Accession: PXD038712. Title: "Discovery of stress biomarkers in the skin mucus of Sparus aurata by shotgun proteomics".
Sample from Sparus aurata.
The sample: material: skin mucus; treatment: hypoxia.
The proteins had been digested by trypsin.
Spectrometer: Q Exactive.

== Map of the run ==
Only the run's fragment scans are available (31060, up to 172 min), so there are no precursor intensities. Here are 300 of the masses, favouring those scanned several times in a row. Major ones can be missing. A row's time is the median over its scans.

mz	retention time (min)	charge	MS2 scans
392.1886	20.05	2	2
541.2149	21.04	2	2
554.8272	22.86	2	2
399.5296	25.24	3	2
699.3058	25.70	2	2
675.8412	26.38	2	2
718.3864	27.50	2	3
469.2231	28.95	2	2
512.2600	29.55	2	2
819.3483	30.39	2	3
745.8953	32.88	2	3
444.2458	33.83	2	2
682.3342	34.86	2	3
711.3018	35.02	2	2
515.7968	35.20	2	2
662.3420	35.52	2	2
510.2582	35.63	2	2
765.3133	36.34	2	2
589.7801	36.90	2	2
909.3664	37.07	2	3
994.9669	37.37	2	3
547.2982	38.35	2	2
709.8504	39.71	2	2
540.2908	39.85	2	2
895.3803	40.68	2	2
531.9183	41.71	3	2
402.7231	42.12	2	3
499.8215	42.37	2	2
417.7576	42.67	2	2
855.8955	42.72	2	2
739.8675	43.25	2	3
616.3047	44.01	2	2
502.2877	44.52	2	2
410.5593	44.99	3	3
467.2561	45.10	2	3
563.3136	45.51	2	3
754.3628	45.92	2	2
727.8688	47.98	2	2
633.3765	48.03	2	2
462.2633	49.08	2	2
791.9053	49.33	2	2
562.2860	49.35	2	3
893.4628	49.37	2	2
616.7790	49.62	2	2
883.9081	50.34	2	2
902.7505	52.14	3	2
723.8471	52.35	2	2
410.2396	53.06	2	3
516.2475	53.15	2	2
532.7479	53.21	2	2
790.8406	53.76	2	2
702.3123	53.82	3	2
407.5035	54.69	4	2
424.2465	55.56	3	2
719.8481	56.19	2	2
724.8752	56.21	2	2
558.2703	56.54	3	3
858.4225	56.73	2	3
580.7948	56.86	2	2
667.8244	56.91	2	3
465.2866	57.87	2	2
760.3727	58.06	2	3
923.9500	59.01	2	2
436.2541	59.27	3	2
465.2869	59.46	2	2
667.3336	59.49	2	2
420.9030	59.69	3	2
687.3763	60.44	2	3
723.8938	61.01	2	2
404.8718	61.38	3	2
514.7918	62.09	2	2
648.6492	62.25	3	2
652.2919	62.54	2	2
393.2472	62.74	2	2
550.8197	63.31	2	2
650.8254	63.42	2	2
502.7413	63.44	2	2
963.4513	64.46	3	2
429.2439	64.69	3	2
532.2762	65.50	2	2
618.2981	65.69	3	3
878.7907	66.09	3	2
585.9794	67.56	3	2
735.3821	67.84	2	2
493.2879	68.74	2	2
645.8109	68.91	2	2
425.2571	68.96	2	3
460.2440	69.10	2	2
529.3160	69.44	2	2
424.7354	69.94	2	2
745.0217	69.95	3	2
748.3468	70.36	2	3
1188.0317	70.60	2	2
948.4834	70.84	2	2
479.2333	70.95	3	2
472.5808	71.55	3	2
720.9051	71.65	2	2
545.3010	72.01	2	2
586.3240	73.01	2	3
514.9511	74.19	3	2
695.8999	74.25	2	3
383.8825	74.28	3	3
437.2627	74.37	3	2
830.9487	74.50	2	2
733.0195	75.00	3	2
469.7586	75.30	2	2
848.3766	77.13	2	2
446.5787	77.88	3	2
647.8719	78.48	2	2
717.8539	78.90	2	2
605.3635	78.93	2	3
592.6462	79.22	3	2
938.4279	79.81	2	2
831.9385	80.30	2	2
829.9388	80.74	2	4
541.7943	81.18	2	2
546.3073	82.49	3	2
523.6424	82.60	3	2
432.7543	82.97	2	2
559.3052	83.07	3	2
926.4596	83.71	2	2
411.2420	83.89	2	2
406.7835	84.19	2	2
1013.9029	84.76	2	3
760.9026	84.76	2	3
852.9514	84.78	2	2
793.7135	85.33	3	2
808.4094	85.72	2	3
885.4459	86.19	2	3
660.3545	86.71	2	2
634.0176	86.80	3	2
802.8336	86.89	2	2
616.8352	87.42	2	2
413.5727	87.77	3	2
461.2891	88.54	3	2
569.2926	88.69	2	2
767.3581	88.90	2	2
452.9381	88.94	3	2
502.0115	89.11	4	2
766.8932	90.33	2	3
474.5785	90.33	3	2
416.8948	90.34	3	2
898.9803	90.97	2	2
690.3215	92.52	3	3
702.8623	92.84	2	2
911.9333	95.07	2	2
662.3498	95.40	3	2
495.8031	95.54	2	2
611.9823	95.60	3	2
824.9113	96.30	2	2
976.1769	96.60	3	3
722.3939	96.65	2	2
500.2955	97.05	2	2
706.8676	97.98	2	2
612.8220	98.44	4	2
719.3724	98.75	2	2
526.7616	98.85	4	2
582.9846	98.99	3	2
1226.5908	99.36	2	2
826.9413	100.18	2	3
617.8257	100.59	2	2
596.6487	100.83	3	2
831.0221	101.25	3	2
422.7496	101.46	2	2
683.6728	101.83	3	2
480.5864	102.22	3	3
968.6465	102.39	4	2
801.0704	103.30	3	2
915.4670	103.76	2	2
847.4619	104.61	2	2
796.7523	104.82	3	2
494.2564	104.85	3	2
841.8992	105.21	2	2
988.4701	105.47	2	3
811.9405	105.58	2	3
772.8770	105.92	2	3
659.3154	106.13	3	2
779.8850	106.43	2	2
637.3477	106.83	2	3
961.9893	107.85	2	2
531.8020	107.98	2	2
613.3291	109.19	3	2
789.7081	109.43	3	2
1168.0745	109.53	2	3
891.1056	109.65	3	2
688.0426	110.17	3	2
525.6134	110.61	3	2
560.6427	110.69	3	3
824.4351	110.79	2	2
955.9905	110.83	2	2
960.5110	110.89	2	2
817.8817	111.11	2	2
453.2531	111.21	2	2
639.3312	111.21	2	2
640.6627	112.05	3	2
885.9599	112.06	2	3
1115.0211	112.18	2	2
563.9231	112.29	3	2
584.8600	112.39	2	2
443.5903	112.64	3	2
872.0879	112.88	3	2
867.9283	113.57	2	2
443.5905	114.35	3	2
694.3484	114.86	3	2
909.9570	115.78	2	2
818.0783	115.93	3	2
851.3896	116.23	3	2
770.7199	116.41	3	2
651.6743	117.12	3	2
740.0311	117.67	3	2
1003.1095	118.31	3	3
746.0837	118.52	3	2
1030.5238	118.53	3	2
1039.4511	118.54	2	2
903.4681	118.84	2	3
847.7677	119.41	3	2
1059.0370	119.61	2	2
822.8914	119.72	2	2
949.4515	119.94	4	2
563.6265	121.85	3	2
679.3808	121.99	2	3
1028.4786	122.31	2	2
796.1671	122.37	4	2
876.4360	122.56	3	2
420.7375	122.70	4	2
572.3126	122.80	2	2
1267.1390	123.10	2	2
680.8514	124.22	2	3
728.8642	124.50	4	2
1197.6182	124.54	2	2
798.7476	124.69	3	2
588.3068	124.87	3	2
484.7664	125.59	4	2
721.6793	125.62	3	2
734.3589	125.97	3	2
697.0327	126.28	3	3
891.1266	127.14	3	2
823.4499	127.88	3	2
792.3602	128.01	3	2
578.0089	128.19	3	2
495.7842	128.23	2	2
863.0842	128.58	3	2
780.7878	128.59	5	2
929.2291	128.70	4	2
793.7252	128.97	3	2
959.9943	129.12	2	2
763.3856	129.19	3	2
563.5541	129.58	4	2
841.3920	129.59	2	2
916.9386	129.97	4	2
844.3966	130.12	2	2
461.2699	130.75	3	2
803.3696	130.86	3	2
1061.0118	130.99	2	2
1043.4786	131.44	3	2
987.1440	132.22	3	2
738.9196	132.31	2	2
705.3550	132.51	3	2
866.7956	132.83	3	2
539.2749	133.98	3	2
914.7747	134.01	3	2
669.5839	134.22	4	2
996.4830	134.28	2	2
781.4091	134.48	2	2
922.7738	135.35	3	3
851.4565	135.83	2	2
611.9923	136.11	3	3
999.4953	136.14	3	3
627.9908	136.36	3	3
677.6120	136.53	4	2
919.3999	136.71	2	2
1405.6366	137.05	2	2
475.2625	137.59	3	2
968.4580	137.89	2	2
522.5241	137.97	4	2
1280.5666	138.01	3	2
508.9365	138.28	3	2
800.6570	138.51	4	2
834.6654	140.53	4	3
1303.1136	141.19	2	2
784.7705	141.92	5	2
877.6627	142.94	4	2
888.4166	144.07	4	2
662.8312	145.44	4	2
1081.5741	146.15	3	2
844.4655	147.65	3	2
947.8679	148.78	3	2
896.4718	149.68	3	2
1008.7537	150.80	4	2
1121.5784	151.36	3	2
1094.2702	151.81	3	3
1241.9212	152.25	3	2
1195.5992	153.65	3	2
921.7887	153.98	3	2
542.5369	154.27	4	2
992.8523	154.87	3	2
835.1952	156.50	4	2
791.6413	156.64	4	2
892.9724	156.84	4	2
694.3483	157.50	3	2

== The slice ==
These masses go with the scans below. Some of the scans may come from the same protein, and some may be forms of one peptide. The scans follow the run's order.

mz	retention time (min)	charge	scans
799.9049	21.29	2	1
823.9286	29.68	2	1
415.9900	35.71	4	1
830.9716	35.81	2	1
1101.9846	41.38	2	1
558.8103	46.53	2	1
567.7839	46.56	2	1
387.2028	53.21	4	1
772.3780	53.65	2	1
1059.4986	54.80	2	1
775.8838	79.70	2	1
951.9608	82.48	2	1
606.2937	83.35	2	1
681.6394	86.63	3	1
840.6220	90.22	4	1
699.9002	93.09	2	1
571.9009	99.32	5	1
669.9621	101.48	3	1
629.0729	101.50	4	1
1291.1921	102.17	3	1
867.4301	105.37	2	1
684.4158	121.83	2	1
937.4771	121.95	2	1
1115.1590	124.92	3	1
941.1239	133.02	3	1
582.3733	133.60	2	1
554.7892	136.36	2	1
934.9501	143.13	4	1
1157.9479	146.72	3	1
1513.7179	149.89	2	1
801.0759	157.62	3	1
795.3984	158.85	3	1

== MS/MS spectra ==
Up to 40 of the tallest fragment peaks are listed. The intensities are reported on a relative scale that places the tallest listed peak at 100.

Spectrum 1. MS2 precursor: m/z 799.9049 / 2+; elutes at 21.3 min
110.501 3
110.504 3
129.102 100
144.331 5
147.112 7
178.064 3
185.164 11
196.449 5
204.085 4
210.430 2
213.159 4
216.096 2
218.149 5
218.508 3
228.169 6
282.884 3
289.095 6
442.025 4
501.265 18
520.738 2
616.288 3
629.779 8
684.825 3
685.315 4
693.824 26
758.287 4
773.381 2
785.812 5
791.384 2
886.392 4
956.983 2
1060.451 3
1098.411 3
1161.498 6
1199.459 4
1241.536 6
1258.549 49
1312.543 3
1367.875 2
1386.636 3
Fragment annotation: {"147.112": "y1", "218.149": "y2", "501.265": "y5", "616.288": "y6", "1060.451": "y10", "1161.498": "y11", "1258.549": "y12", "629.779": "y12 2+", "1386.636": "y13", "693.824": "y13 2+", "213.159": "b2", "129.102": "y1-H2O", "1241.536": "y12-NH3", "684.825": "y13-H2O 2+", "685.315": "y13-NH3 2+", "185.164": "a2", "791.384": "parent-NH3 2+", "228.169": "internal VK"}
Leading candidate: LVKPTENSNDGPEAK (confidence 99%)

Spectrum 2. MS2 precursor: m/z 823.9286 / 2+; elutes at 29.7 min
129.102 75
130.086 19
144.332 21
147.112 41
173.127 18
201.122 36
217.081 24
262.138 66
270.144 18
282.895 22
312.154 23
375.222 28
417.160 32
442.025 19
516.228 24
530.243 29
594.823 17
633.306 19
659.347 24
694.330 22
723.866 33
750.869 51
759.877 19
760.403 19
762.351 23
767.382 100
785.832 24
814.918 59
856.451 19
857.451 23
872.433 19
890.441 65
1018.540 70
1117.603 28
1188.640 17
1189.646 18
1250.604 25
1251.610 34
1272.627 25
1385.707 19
Fragment annotation: {"147.112": "y1", "262.138": "y2", "375.222": "y3", "633.306": "y5", "762.351": "y6", "890.441": "y7", "1018.540": "y8", "1117.603": "y9", "1188.640": "y10", "594.823": "y10 2+", "659.347": "y11 2+", "723.866": "y12 2+", "767.382": "y13 2+", "201.122": "b2", "530.243": "b5", "1272.627": "b11", "1385.707": "b12", "750.869": "b13 2+", "129.102": "y1-H2O", "130.086": "y1-NH3", "872.433": "y7-H2O", "312.154": "b3-H2O", "173.127": "a2", "814.918": "parent-H2O 2+", "217.081": "internal SE", "417.160": "internal SEEA", "516.228": "internal KEEE", "1189.646": "y10 iso1"}
Leading candidate: ISEEAVKKEEELDK (confidence 99%)

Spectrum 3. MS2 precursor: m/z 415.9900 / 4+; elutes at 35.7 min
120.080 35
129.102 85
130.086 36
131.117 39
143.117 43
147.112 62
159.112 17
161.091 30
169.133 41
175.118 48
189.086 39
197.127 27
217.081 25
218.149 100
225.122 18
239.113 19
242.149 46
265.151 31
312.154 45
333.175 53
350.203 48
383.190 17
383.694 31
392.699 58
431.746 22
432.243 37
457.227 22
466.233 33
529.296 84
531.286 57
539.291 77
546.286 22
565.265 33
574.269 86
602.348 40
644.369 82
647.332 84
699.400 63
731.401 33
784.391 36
Fragment annotation: {"147.112": "y1", "218.149": "y2", "333.175": "y3", "432.243": "y4", "529.296": "y5", "265.151": "y5 2+", "242.149": "b2", "129.102": "y1-H2O", "130.086": "y1-NH3", "225.122": "b2-NH3", "312.154": "internal PVD", "383.190": "internal PVDA"}
Leading candidate: LQLTHKPVNTPVDAK (confidence 90%)

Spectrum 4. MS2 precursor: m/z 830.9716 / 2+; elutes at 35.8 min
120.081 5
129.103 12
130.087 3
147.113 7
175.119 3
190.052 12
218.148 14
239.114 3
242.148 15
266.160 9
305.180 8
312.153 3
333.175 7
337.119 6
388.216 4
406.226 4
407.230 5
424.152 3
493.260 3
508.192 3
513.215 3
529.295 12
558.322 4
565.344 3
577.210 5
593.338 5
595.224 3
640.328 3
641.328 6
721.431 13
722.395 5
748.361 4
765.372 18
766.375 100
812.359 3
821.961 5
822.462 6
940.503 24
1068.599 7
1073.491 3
Same neutral mass as scan 3, in a different charge state and at about the same time. The peaks in common include that scan's b2, y1, y2, y3 and y5.
Fragment annotation: {"147.113": "y1", "218.148": "y2", "333.175": "y3", "529.295": "y5", "940.503": "y9", "1068.599": "y10", "242.148": "b2", "593.338": "b5", "721.431": "b6", "722.395": "b13 2+", "129.103": "y1-H2O", "130.087": "y1-NH3", "565.344": "a5", "821.961": "parent-H2O 2+", "822.462": "parent-NH3 2+", "312.153": "internal PVD"}
Leading candidate: LQLTHKPVNTPVDAK (confidence 99%)

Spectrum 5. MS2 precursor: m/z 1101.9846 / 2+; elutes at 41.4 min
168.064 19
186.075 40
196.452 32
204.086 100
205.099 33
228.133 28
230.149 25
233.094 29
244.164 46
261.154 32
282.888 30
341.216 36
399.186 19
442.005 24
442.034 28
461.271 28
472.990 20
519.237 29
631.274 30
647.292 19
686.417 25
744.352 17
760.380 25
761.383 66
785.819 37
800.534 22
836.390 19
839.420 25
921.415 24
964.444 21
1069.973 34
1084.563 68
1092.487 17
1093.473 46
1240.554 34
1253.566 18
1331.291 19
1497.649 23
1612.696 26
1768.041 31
Fragment annotation: {"261.154": "y2", "461.271": "y4", "836.390": "y7", "964.444": "y8", "1093.473": "y9", "1240.554": "y10", "1497.649": "y12", "1612.696": "y13", "921.415": "y15 2+", "233.094": "b2", "205.099": "a2"}
Leading candidate: TMETKDEQFEQC[Carbamidomethyl]SQSLNK (confidence 99%)

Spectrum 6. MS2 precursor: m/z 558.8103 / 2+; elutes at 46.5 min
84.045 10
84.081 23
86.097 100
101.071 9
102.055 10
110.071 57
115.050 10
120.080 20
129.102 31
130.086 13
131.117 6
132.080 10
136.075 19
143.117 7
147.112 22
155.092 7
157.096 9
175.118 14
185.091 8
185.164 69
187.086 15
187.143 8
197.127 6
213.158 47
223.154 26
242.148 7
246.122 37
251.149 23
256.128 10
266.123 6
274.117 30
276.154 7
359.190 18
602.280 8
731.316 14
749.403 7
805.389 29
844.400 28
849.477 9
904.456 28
Fragment annotation: {"147.112": "y1", "276.154": "y2", "805.389": "y7", "904.456": "y8", "213.158": "b2", "129.102": "y1-H2O", "130.086": "y1-NH3", "185.164": "a2", "84.045": "imm(E-H2O)", "84.081": "imm(K-NH3)", "86.097": "imm(L/I)", "102.055": "imm(E)"}
Leading candidate: VLVGEETIEK (confidence 90%)

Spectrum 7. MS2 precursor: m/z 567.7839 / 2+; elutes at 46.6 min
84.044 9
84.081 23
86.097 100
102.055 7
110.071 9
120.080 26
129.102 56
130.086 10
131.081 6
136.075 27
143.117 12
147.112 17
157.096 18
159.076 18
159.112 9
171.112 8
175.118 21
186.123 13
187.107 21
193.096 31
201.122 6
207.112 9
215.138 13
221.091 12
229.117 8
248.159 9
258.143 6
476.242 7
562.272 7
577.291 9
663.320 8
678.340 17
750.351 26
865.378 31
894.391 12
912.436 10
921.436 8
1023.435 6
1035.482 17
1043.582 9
Fragment annotation: {"175.118": "y1", "562.272": "y4", "663.320": "y5", "750.351": "y6", "865.378": "y7", "1035.482": "y9", "157.096": "b2", "129.102": "a2", "143.117": "internal GL-CO", "171.112": "internal GL", "201.122": "internal LD-CO", "229.117": "internal LD", "86.097": "imm(L/I)"}
Leading candidate: VGLDSTNC[Carbamidomethyl]LR (confidence 99%)

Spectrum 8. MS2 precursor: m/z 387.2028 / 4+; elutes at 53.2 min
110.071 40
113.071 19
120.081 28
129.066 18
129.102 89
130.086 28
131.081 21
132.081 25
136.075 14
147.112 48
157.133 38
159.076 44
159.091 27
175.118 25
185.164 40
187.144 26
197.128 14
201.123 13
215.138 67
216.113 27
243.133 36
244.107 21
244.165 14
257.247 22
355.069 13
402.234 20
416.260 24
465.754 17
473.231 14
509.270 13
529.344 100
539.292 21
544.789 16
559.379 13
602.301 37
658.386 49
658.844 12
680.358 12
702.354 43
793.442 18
Fragment annotation: {"147.112": "y1", "680.358": "y5", "793.442": "y6", "465.754": "y7 2+", "509.270": "y8 2+", "544.789": "y9 2+", "602.301": "y10 2+", "658.844": "y11 2+", "159.076": "b2", "129.102": "y1-H2O", "130.086": "y1-NH3", "131.081": "a2", "110.071": "imm(H)", "120.081": "imm(F)"}
Leading candidate: TGALDASHLEEFKK (confidence 99%)

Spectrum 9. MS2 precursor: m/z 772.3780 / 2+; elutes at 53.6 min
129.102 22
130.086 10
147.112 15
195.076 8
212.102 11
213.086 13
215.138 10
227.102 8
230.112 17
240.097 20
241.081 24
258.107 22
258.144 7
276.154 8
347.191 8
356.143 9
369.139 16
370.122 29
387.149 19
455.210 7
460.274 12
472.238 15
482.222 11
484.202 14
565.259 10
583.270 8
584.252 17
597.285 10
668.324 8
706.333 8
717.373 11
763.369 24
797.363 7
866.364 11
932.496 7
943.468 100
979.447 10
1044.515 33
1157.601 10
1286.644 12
Fragment annotation: {"147.112": "y1", "276.154": "y2", "347.191": "y3", "460.274": "y4", "717.373": "y6", "943.468": "y8", "472.238": "y8 2+", "1044.515": "y9", "1157.601": "y10", "1286.644": "y11", "258.107": "b2", "387.149": "b3", "129.102": "y1-H2O", "130.086": "y1-NH3", "258.144": "y2-H2O", "240.097": "b2-H2O", "241.081": "b2-NH3", "369.139": "b3-H2O", "370.122": "b3-NH3", "482.222": "b4-H2O", "583.270": "b5-H2O", "584.252": "b5-NH3", "230.112": "a2", "763.369": "parent-H2O 2+", "215.138": "internal LT", "227.102": "internal PE", "356.143": "internal PEE", "484.202": "internal PEEQ", "597.285": "internal PEEQL", "668.324": "internal PEEQLA"}
Leading candidate: QEELTPEEQLAEK (confidence 99%)

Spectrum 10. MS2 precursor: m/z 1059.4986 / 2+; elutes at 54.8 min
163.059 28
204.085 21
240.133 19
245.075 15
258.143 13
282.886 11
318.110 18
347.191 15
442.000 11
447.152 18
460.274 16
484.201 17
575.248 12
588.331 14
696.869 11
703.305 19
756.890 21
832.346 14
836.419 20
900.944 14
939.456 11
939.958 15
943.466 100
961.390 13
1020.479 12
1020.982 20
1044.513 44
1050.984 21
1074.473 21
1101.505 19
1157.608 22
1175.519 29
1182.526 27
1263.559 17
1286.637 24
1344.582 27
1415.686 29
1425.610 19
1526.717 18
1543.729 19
Against scan 9, this peptide measures about 574.24 Da heavier. Shared peaks include that scan's y3, y4, y8, y9, y10 and y11. Shifted by that mass: that scan's b2 to 832.346 (b7 here), b3 to 961.390 (b8 here).
Fragment annotation: {"347.191": "y3", "460.274": "y4", "588.331": "y5", "943.466": "y8", "1044.513": "y9", "1157.608": "y10", "1286.637": "y11", "1415.686": "y12", "1543.729": "y13", "836.419": "y14 2+", "900.944": "y15 2+", "318.110": "b3", "447.152": "b4", "575.248": "b5", "703.305": "b6", "832.346": "b7", "961.390": "b8", "1074.473": "b9", "1175.519": "b10", "258.143": "y2-H2O", "1526.717": "y13-NH3", "1050.984": "parent-NH3 2+", "245.075": "internal DE", "484.201": "internal PEEQ"}
Leading candidate: AMDEKQEELTPEEQLAEK (confidence 99%)

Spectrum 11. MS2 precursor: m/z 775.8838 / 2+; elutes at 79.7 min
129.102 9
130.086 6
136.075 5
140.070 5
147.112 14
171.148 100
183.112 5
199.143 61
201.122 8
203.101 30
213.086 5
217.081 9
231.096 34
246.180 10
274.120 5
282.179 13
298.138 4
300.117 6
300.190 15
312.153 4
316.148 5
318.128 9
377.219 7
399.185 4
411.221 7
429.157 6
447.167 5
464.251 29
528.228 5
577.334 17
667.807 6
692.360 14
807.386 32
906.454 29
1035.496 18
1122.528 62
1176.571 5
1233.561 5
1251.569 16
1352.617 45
Fragment annotation: {"147.112": "y1", "246.180": "y2", "377.219": "y3", "464.251": "y4", "577.334": "y5", "692.360": "y6", "807.386": "y7", "906.454": "y8", "1035.496": "y9", "1122.528": "y10", "1251.569": "y11", "1352.617": "y12", "199.143": "b2", "300.190": "b3", "129.102": "y1-H2O", "130.086": "y1-NH3", "1233.561": "y11-H2O", "667.807": "y12-H2O 2+", "282.179": "b3-H2O", "411.221": "b4-H2O", "171.148": "a2", "183.112": "internal VT-H2O", "201.122": "internal VT", "203.101": "internal TE-CO", "213.086": "internal TE-H2O", "217.081": "internal ES", "231.096": "internal TE", "298.138": "internal SEV-H2O", "300.117": "internal TES-H2O", "316.148": "internal SEV", "318.128": "internal TES", "447.167": "internal TESE"}
Leading candidate: VVTESEVDDISMVK (confidence 99%)

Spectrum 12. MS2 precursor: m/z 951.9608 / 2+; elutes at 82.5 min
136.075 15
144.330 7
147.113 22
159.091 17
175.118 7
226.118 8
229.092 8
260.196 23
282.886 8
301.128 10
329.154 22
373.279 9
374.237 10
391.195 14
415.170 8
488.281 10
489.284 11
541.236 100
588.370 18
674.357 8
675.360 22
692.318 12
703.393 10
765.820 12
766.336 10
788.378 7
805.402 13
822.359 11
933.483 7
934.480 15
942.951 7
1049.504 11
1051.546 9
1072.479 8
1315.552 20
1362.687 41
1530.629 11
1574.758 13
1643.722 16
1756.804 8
Fragment annotation: {"147.113": "y1", "260.196": "y2", "373.279": "y3", "588.370": "y5", "703.393": "y6", "1362.687": "y12", "1574.758": "y14", "329.154": "b3", "541.236": "b5", "766.336": "b7", "1315.552": "b12", "1530.629": "b14", "765.820": "b14 2+", "1643.722": "b15", "822.359": "b15 2+", "1756.804": "b16", "942.951": "parent-H2O 2+", "226.118": "internal PQ"}
Leading candidate: GRDPDPQSFAEDSQLLK (confidence 99%)

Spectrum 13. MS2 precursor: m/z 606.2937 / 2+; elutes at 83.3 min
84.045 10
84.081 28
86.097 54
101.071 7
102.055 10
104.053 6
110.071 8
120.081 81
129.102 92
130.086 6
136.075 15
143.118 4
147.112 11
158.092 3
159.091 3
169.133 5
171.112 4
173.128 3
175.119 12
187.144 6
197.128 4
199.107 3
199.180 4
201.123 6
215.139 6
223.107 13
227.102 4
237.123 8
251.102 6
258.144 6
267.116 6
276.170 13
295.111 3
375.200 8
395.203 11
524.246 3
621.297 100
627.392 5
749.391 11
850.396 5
Fragment annotation: {"175.119": "y1", "395.203": "y3", "524.246": "y4", "621.297": "y5", "749.391": "y6", "375.200": "y6 2+", "158.092": "y1-NH3", "84.045": "a1", "199.107": "internal PE-CO", "227.102": "internal PE", "276.170": "internal FK", "84.081": "imm(K-NH3)", "101.071": "imm(Q)", "102.055": "imm(E)", "120.081": "imm(F)", "136.075": "imm(Y)"}
Leading candidate: [Gln->pyro-Glu]-QGFFKPEYGR (confidence 99%)

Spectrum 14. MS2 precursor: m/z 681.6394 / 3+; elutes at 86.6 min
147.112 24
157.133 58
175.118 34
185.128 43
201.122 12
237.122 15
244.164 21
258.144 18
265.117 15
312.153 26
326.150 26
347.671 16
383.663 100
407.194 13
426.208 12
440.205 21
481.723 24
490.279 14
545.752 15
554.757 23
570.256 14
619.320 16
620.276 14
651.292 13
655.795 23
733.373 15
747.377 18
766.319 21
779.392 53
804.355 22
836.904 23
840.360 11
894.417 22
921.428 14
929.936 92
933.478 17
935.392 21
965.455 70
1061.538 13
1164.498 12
Fragment annotation: {"147.112": "y1", "407.194": "y3", "570.256": "y4", "804.355": "y6", "935.392": "y7", "1164.498": "y9", "651.292": "b5", "326.150": "b5 2+", "766.319": "b6", "383.663": "b6 2+", "440.205": "b7 2+", "554.757": "b9 2+", "620.276": "b10 2+", "655.795": "b11 2+", "258.144": "y2-H2O", "481.723": "b8-H2O 2+", "545.752": "b9-H2O 2+"}
Leading candidate: DNRQHDLTQMAYYMEK (confidence 99%)
Looks chimeric with: EGSQLKPQIQSVQMAIER, charge 3, m/z 681.36; its peaks: y1 175.118, y5 619.320, y6 747.377, y8 933.478, y9 1061.538

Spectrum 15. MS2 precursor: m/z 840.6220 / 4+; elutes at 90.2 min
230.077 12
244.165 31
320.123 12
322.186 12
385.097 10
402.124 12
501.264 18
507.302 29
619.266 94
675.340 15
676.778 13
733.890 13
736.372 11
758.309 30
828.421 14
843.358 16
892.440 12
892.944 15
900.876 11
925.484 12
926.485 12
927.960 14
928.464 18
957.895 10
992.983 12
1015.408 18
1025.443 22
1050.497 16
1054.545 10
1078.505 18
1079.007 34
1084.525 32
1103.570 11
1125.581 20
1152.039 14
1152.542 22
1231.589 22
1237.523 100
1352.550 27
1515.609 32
Fragment annotation: {"322.186": "y2", "507.302": "y4", "736.372": "y6", "1025.443": "y8", "1237.523": "y10", "619.266": "y10 2+", "1352.550": "y11", "676.778": "y11 2+", "1515.609": "y12", "758.309": "y12 2+", "843.358": "y14 2+", "900.876": "y15 2+", "957.895": "y16 2+", "1015.408": "y17 2+", "1084.525": "b11", "1231.589": "b12", "230.077": "internal DN", "402.124": "internal DNDG"}
Leading candidate: TNIGGKPDETAFVDNDGIYDPDC[Carbamidomethyl]ENDGKFR (confidence 90%)

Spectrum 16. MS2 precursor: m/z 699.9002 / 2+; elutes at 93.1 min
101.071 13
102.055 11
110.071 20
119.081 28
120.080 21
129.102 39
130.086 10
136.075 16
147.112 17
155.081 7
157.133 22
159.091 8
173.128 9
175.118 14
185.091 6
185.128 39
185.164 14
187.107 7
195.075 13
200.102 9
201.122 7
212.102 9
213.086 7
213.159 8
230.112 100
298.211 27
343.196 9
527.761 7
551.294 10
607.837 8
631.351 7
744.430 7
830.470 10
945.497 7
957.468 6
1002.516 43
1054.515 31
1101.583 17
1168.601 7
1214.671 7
Fragment annotation: {"147.112": "y1", "830.470": "y7", "945.497": "y8", "1002.516": "y9", "1101.583": "y10", "551.294": "y10 2+", "1214.671": "y11", "607.837": "y11 2+", "185.128": "b2", "298.211": "b3", "129.102": "y1-H2O", "130.086": "y1-NH3", "157.133": "a2"}
Leading candidate: AILVGDLDDALRK (confidence 99%)

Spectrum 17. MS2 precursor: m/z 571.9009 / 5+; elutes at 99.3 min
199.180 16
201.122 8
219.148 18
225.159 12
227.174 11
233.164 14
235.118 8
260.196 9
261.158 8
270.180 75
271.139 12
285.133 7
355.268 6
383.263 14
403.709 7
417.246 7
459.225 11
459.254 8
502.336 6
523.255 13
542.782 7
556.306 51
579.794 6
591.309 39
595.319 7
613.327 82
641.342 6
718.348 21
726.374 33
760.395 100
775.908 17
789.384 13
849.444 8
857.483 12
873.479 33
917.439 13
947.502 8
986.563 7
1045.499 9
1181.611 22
Fragment annotation: {"260.196": "y2", "947.502": "y8", "542.782": "y9 2+", "1181.611": "y10", "591.309": "y10 2+", "726.374": "y13 2+", "775.908": "y14 2+", "849.444": "y15 2+", "718.348": "b6", "789.384": "b7", "917.439": "b8", "459.225": "b8 2+", "1045.499": "b9", "523.255": "b9 2+", "579.794": "b10 2+", "271.139": "internal VGN", "417.246": "internal LFVG"}
Leading candidate: VSRYPDAQQLFVGNVPHDVDKTELK (confidence 90%)

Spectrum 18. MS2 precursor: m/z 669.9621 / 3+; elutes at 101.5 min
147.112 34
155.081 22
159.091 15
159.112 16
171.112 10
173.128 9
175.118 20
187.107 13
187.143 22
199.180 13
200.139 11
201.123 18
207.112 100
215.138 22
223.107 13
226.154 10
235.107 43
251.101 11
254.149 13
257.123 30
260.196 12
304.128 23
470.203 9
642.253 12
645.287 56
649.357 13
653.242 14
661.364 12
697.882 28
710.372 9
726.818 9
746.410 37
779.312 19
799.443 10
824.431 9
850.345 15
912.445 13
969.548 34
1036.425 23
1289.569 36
Fragment annotation: {"147.112": "y1", "470.203": "y3", "642.253": "y5", "779.312": "y6", "850.345": "y7", "1036.425": "y8", "1289.569": "y11", "645.287": "y11 2+", "726.818": "y12 2+", "235.107": "b2", "207.112": "a2", "155.081": "internal PG", "223.107": "internal SY-CO", "251.101": "internal SY", "254.149": "internal PGV", "159.091": "imm(W)"}
Leading candidate: AYFSSYPGVWAHGDYC[Carbamidomethyl]K (confidence 99%)

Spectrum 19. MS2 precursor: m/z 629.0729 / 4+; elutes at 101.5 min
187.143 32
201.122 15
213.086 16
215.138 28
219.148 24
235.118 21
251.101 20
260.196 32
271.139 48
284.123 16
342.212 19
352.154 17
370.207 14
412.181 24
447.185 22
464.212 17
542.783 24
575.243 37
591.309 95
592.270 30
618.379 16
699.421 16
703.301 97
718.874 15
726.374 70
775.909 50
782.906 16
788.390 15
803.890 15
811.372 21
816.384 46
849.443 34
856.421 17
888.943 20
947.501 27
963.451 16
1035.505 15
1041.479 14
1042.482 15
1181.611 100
Relative to scan 17, the neutral mass is about 342.21 Da lighter. Shared peaks include scan 17's y2, y8, y9 2+, y10, y10 2+, y13 2+, y14 2+ and y15 2+. Shifted by that mass: scan 17's b7 to 447.185 (b4 here), b8 to 575.243 (b5 here), b9 to 703.301 (b6 here).
Fragment annotation: {"260.196": "y2", "618.379": "y5", "947.501": "y8", "542.783": "y9 2+", "1181.611": "y10", "591.309": "y10 2+", "726.374": "y13 2+", "775.909": "y14 2+", "849.443": "y15 2+", "447.185": "b4", "575.243": "b5", "703.301": "b6", "816.384": "b7", "963.451": "b8", "788.390": "a7", "213.086": "internal PD", "235.118": "internal PH", "271.139": "internal VGN", "284.123": "internal PDA", "370.207": "internal QQL", "412.181": "internal PDAQ"}
Leading candidate: YPDAQQLFVGNVPHDVDKTELK (confidence 98%)

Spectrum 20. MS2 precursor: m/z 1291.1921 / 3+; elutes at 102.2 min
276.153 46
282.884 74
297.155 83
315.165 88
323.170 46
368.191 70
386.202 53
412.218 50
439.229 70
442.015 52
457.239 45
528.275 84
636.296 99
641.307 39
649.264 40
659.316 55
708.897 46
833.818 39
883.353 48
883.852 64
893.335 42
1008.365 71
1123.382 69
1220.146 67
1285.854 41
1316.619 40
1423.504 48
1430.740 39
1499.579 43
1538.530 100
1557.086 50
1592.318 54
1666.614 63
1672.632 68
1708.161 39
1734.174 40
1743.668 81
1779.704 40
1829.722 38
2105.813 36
Fragment annotation: {"276.153": "y2", "649.264": "y5", "893.335": "y7", "1008.365": "y8", "1123.382": "y9", "1423.504": "y11", "1538.530": "y12", "1666.614": "y13", "833.818": "y13 2+", "883.353": "y14 2+", "1499.579": "y24 2+", "1557.086": "y25 2+", "315.165": "b4", "386.202": "b5", "457.239": "b6", "528.275": "b7", "659.316": "b8", "1316.619": "b13", "1734.174": "y29-H2O 2+", "297.155": "b4-H2O", "368.191": "b5-H2O", "439.229": "b6-H2O", "641.307": "b8-H2O", "883.852": "y14 2+ iso1"}
Leading candidate: AAATAAAMVDKWEGEDEDEDVKDNWDDEDEDEEK picked at isotope +1 (confidence 98%)

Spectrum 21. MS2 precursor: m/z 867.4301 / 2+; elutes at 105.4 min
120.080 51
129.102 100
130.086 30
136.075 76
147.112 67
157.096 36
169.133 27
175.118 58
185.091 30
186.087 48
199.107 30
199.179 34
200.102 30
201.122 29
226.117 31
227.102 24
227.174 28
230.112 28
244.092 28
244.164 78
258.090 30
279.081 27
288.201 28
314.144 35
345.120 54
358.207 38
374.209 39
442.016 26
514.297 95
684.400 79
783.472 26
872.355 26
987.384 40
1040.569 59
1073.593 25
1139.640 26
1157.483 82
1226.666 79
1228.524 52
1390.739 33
Fragment annotation: {"175.118": "y1", "288.201": "y2", "514.297": "y4", "684.400": "y6", "783.472": "y7", "1040.569": "y9", "1139.640": "y10", "1226.666": "y11", "258.090": "b2", "345.120": "b3", "136.075": "imm(Y)"}
Leading candidate: C[Carbamidomethyl]PSYSVEQVGIPELR (confidence 99%)

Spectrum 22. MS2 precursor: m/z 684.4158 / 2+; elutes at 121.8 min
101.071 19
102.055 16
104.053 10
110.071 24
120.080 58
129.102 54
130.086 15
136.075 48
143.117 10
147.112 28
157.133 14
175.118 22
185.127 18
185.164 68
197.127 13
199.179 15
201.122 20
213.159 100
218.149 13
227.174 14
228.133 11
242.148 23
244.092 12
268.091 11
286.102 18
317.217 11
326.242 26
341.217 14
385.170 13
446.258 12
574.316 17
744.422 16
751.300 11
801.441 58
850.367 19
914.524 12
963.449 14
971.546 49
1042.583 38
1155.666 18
Fragment annotation: {"147.112": "y1", "218.149": "y2", "317.217": "y3", "446.258": "y4", "574.316": "y6", "744.422": "y8", "801.441": "y9", "914.524": "y10", "971.546": "y11", "1042.583": "y12", "1155.666": "y13", "213.159": "b2", "326.242": "b3", "129.102": "y1-H2O", "130.086": "y1-NH3", "201.122": "y2-NH3", "185.164": "a2", "157.133": "internal LA-CO", "185.127": "internal LA", "199.179": "internal LL-CO", "227.174": "internal LL", "228.133": "internal GLG", "242.148": "internal LAG", "341.217": "internal LGGL", "102.055": "imm(E)"}
Leading candidate: VLLAGLGGLGAEVAK (confidence 99%)

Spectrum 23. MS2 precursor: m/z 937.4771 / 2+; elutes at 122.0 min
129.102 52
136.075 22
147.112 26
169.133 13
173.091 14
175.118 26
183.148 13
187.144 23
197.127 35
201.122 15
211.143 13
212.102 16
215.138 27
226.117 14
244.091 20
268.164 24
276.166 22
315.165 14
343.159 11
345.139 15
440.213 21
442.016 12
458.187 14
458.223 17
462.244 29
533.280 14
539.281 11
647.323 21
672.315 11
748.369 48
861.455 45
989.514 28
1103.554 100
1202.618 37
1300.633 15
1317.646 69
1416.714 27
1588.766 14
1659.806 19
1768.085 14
Fragment annotation: {"175.118": "y1", "276.166": "y2", "462.244": "y3", "533.280": "y4", "647.323": "y5", "748.369": "y6", "861.455": "y7", "989.514": "y8", "1103.554": "y9", "1202.618": "y10", "1317.646": "y11", "1416.714": "y12", "1588.766": "y14", "1659.806": "y15", "215.138": "b2", "458.223": "b5", "672.315": "b7", "1300.633": "y11-NH3", "197.127": "b2-H2O", "268.164": "b3-H2O", "440.213": "b5-H2O", "539.281": "b6-H2O", "187.144": "a2", "173.091": "internal TA", "244.091": "internal AGD", "343.159": "internal AGDV", "345.139": "internal TAGD"}
Leading candidate: LTAGDVDVNQLTNAWTR (confidence 99%)

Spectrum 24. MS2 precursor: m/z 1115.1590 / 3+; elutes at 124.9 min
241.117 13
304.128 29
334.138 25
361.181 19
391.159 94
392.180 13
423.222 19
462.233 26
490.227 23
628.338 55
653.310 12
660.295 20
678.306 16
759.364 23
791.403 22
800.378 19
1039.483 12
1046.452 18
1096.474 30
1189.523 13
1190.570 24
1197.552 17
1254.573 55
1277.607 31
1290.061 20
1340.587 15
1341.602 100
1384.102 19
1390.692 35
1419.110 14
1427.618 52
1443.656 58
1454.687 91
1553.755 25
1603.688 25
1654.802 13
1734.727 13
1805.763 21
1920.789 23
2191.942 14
Fragment annotation: {"423.222": "y3", "653.310": "y5", "800.378": "y6", "1443.656": "y12", "1603.688": "y13", "1734.727": "y14", "1805.763": "y15", "1920.789": "y16", "2191.942": "y19", "1096.474": "y19 2+", "1189.523": "y21 2+", "1290.061": "y23 2+", "1340.587": "y24 2+", "1384.102": "y25 2+", "1427.618": "y26 2+", "334.138": "b3", "391.159": "b4", "490.227": "b5", "392.180": "y6-NH3 2+", "1419.110": "y26-NH3 2+", "462.233": "a5"}
Leading candidate: DAFGVSSTSNSVTGIDAMC[Carbamidomethyl]PSSKEDFTEFEK (confidence 99%)
Looks chimeric with: DLYANTVLSGGTTM[Oxidation]YPGIADR, charge 2, m/z 1116.04; its peaks: y3 361.181, y6 628.338, b6 678.306, y7 791.403, y9 1039.483, y11 1197.552, y12 1254.573, y13 1341.602, y14 1454.687, y15 1553.755, y16 1654.802

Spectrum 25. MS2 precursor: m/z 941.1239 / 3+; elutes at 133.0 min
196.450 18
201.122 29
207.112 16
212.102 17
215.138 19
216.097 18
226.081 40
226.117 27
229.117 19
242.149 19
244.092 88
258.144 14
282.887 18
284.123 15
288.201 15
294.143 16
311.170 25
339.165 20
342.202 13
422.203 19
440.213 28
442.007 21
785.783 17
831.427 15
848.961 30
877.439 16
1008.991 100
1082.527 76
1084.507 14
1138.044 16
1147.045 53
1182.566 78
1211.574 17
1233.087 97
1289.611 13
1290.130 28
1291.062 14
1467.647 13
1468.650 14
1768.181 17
Fragment annotation: {"288.201": "y2", "877.439": "y8", "831.427": "y15 2+", "1008.991": "y18 2+", "1082.527": "y19 2+", "1147.045": "y20 2+", "1182.566": "y21 2+", "1233.087": "y22 2+", "244.092": "b2", "1138.044": "y20-H2O 2+", "226.081": "b2-H2O", "339.165": "b3-H2O", "440.213": "b4-H2O", "216.097": "a2", "201.122": "internal LS", "215.138": "internal IT", "258.144": "internal LSG"}
Leading candidate: ENITAEFPEEIRELSGENSATSELR (confidence 90%)

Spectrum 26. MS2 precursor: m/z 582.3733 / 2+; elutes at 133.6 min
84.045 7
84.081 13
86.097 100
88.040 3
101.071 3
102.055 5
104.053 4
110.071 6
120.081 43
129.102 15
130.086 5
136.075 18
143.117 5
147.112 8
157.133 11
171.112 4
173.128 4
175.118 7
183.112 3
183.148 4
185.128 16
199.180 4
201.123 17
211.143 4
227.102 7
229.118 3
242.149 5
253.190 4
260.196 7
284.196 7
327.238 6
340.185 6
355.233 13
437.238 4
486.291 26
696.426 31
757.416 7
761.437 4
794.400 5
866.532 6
Fragment annotation: {"147.112": "y1", "260.196": "y2", "486.291": "y4", "696.426": "y6", "866.532": "y8", "185.128": "b2", "355.233": "b4", "129.102": "y1-H2O", "130.086": "y1-NH3", "157.133": "a2", "327.238": "a4", "143.117": "internal LG-CO", "171.112": "internal LG", "183.148": "internal IP-CO", "211.143": "internal IP", "227.102": "internal PE", "242.149": "internal ALG", "284.196": "internal LGI", "340.185": "internal LPE", "437.238": "internal PLPE", "84.045": "imm(E-H2O)", "84.081": "imm(K-NH3)", "86.097": "imm(L/I)", "102.055": "imm(E)"}
Leading candidate: LALGIPLPEIK (confidence 99%)

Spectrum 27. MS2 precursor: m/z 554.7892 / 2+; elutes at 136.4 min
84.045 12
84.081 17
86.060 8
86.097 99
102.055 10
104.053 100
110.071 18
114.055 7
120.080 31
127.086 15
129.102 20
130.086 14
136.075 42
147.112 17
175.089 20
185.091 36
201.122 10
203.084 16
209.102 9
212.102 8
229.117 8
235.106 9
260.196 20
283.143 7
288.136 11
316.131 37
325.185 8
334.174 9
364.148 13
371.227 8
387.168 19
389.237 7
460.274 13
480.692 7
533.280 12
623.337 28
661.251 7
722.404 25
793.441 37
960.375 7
Fragment annotation: {"147.112": "y1", "260.196": "y2", "389.237": "y3", "460.274": "y4", "623.337": "y5", "722.404": "y6", "793.441": "y7", "114.055": "b1", "185.091": "b2", "316.131": "b3", "387.168": "b4", "129.102": "y1-H2O", "130.086": "y1-NH3", "371.227": "y3-H2O", "86.060": "a1", "288.136": "a3", "175.089": "internal AM-CO", "203.084": "internal AM", "235.106": "internal YA", "334.174": "internal AVY", "364.148": "internal YAE", "84.045": "imm(E-H2O)", "84.081": "imm(K-NH3)", "86.097": "imm(L/I)", "102.055": "imm(E)", "104.053": "imm(M)", "136.075": "imm(Y)"}
Leading candidate: [Acetyl]-AAMAVYAELK (confidence 99%)

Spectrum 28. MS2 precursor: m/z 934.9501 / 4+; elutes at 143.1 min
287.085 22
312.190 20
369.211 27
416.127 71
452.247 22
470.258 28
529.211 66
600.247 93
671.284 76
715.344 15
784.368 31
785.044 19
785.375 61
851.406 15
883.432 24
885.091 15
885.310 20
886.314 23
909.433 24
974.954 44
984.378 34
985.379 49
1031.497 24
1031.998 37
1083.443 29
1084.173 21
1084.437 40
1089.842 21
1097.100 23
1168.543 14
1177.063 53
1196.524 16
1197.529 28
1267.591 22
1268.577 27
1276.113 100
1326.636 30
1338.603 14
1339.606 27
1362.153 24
Fragment annotation: {"909.433": "y14 2+", "974.954": "y15 2+", "1177.063": "y19 2+", "785.044": "y19 3+", "1276.113": "y21 2+", "1326.636": "y22 2+", "1362.153": "y23 2+", "1089.842": "y28 3+", "312.190": "b3", "369.211": "b4", "470.258": "b5", "883.432": "b9", "1168.543": "b23 2+", "1267.591": "y21-NH3 2+", "452.247": "b5-H2O"}
Leading candidate: TPIGTPAMNMATPTPGHLMSMTPEQLQAWRWER (confidence 90%)

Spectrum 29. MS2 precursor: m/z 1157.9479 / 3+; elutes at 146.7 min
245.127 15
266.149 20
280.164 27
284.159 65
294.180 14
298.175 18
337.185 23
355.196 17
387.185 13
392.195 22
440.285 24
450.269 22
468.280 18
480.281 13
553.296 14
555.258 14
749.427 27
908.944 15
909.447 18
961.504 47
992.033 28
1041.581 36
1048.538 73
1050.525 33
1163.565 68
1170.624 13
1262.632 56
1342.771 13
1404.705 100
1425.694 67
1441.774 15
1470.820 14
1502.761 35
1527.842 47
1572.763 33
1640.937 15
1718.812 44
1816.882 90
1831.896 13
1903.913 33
Fragment annotation: {"1041.581": "y9", "1170.624": "y10", "1441.774": "y13", "1404.705": "y24 2+", "1502.761": "y26 2+", "355.196": "b4", "468.280": "b5", "337.185": "b4-H2O", "450.269": "b5-H2O", "1050.525": "b19-H2O 2+", "440.285": "a5", "280.164": "internal LPS-H2O", "294.180": "internal PVP", "298.175": "internal LPS"}
Leading candidate: GLPSLPVPPLQQTC[Carbamidomethyl]EHYISALEPIIEAEELK (confidence 60%); something else (confidence 40%)

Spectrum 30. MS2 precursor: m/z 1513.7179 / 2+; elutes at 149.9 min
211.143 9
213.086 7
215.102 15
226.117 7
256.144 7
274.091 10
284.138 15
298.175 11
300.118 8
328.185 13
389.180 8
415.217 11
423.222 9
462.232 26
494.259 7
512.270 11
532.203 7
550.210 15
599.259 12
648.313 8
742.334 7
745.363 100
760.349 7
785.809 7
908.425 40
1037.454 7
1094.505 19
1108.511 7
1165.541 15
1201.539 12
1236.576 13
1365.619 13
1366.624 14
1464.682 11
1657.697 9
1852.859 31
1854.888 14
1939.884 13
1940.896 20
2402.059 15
Fragment annotation: {"462.232": "y3", "648.313": "y4", "745.363": "y5", "908.425": "y6", "1094.505": "y7", "1165.541": "y8", "1236.576": "y9", "1365.619": "y10", "1464.682": "y11", "1852.859": "y14", "1939.884": "y15", "2402.059": "y19", "1201.539": "y19 2+", "215.102": "b2", "328.185": "b3", "415.217": "b4", "512.270": "b5", "494.259": "b5-H2O", "211.143": "internal PL", "213.086": "internal PD", "226.117": "internal PQ", "256.144": "internal PW-CO", "284.138": "internal PW", "298.175": "internal ISP", "300.118": "internal PDS", "389.180": "internal PQY", "423.222": "internal PLPD", "550.210": "internal PDSYS", "599.259": "internal PWWE", "1366.624": "y10 iso1", "1940.896": "y15 iso1"}
Leading candidate: DVISPLPDSYSPQYVEAAWYPWWEK (confidence 99%)

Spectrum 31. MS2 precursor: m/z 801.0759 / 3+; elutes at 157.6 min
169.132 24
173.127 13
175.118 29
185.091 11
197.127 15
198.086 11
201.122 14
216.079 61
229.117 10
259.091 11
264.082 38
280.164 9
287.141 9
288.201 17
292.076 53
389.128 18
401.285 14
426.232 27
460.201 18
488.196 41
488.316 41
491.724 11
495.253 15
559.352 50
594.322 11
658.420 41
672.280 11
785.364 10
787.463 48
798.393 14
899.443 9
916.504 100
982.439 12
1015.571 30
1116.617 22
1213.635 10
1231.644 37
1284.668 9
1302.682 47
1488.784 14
Fragment annotation: {"175.118": "y1", "288.201": "y2", "401.285": "y3", "488.316": "y4", "559.352": "y5", "658.420": "y6", "787.463": "y7", "916.504": "y8", "1015.571": "y9", "1116.617": "y10", "1231.644": "y11", "1302.682": "y12", "1488.784": "y14", "292.076": "b2", "389.128": "b3", "488.196": "b4", "672.280": "b6", "785.364": "b7", "1213.635": "y11-H2O", "1284.668": "y12-H2O", "982.439": "b9-H2O", "264.082": "a2", "460.201": "a4", "169.132": "internal PV-CO", "173.127": "internal SI-CO", "185.091": "internal PS", "197.127": "internal PV", "201.122": "internal SI", "229.117": "internal VE", "259.091": "internal EE", "426.232": "internal PSIQ"}
Leading candidate: C[Carbamidomethyl]MPVPSIQSVADTVEEVASLLR (confidence 99%)

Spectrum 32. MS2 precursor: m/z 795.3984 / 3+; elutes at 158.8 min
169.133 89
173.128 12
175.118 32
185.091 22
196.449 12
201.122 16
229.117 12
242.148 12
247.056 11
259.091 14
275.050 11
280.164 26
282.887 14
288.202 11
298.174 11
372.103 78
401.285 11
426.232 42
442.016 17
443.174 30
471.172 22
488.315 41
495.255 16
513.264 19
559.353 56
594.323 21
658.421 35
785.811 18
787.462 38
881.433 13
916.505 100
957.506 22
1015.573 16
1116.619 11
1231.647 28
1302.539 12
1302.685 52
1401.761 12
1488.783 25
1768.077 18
Against scan 31, this peptide measures about 17.03 Da lighter. Recurring here: that scan's y6, y7, y8, y9, y10, y11, y12 and y14. Moved by the same mass: that scan's b2 to 275.050, b3 to 372.103, b4 to 471.172.
Fragment annotation: {"175.118": "y1", "288.202": "y2", "401.285": "y3", "488.315": "y4", "559.353": "y5", "658.421": "y6", "787.462": "y7", "916.505": "y8", "1015.573": "y9", "1116.619": "y10", "1231.647": "y11", "1302.685": "y12", "1401.761": "y13", "1488.783": "y14", "957.506": "y18 2+", "275.050": "b2", "372.103": "b3", "471.172": "b4", "247.056": "a2", "443.174": "a4", "173.128": "internal SI-CO", "185.091": "internal PS", "201.122": "internal SI", "229.117": "internal VE", "242.148": "internal IQ", "259.091": "internal EE", "280.164": "internal PSI-H2O", "298.174": "internal PSI", "426.232": "internal PSIQ", "513.264": "internal PSIQS"}
Leading candidate: C[Pyro-carbamidomethyl]MPVPSIQSVADTVEEVASLLR (confidence 75%); something else (confidence 25%)

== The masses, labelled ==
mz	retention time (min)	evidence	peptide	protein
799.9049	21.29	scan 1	LVKPTENSNDGPEAK	SAE1
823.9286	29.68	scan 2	ISEEAVKKEEELDK	ppm1bb
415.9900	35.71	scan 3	LQLTHKPVNTPVDAK	EPCAM
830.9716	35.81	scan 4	LQLTHKPVNTPVDAK	EPCAM
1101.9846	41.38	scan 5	TMETKDEQFEQC[Carbamidomethyl]SQSLNK	bin2b
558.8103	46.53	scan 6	VLVGEETIEK	MON1A
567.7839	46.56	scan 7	VGLDSTNC[Carbamidomethyl]LR	BABAM2
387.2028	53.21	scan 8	TGALDASHLEEFKK	Uncharacterized LOC115581582 (A0A671THP2)
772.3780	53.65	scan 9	QEELTPEEQLAEK	EIF3J
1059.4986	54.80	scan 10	AMDEKQEELTPEEQLAEK	EIF3J
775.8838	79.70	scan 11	VVTESEVDDISMVK	L2HGDH
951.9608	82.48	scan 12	GRDPDPQSFAEDSQLLK	SAE1
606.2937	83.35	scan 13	[Gln->pyro-Glu]-QGFFKPEYGR	VARS1
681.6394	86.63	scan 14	DNRQHDLTQMAYYMEK	EPCAM
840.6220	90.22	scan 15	TNIGGKPDETAFVDNDGIYDPDC[Carbamidomethyl]ENDGKFR	EPCAM
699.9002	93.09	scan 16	AILVGDLDDALRK	Epoxide hydrolase 2, cytoplasmic (A0A671Z0Y3)
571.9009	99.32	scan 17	VSRYPDAQQLFVGNVPHDVDKTELK	G3BP1
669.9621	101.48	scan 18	AYFSSYPGVWAHGDYC[Carbamidomethyl]K	AACS
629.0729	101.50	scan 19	YPDAQQLFVGNVPHDVDKTELK	G3BP1
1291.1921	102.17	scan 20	AAATAAAMVDKWEGEDEDEDVKDNWDDEDEDEEK picked at isotope +1	EIF3J
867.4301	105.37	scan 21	C[Carbamidomethyl]PSYSVEQVGIPELR	MON1A
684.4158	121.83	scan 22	VLLAGLGGLGAEVAK	SAE1
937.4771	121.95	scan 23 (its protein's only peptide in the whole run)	LTAGDVDVNQLTNAWTR	FERRY3 (rests on one peptide)
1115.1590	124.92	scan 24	DAFGVSSTSNSVTGIDAMC[Carbamidomethyl]PSSKEDFTEFEK	EIF3J
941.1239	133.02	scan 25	ENITAEFPEEIRELSGENSATSELR	si:dkey-250d21.1
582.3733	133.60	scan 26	LALGIPLPEIK	CPS1
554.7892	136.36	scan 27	[Acetyl]-AAMAVYAELK	Uncharacterized protein (A0A671W178)
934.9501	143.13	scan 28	TPIGTPAMNMATPTPGHLMSMTPEQLQAWRWER	SF3B1
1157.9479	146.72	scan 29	GLPSLPVPPLQQTC[Carbamidomethyl]EHYISALEPIIEAEELK (uncertain)	CRAT, if the peptide is right
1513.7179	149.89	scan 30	DVISPLPDSYSPQYVEAAWYPWWEK	VARS1
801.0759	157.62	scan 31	C[Carbamidomethyl]MPVPSIQSVADTVEEVASLLR	si:dkey-250d21.1
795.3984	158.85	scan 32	C[Pyro-carbamidomethyl]MPVPSIQSVADTVEEVASLLR (uncertain)	si:dkey-250d21.1, if the peptide is right

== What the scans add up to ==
- Scans 1, 12 and 22: 3 peptides of SUMO-activating enzyme subunit 1 (SAE1, A0A671WGM5). These scans cover residues 40-54, 183-197 and 256-272 of its 348 residues.
- Scans 3, 4, 14 and 15: 3 peptides of Epithelial cell adhesion molecule (EPCAM, A0A671V6T6). These scans cover residues 77-106, 147-161 and 204-219 of its 308 residues.
- Scans 6 and 21: 2 peptides of Vacuolar fusion protein MON1 homolog (MON1A, A0A671WR09). These scans cover residues 85-94 and 397-411 of its 520 residues.
- Scans 9, 10, 20 and 24: 4 peptides of Eukaryotic translation initiation factor 3 subunit J (EIF3J, A0A671VB97). These scans cover residues 115-148, 186-203 and 220-250 of its 346 residues.
- Scans 13 and 30: 2 peptides of Valine--tRNA ligase (VARS1, A0A671YKS2). These scans cover residues 300-334 of its 1277 residues.
- Scans 17 and 19: 2 peptides of GTPase activating protein (SH3 domain) binding protein 1 (G3BP1, A0A671US19). These scans cover residues 350-374 of its 497 residues.
- Scans 25 and 31: 2 peptides of Uncharacterized LOC115594137 (si:dkey-250d21.1, A0A671VPK0). These scans cover residues 121-145 and 344-365 of its 2448 residues. Scan 32 may belong here too.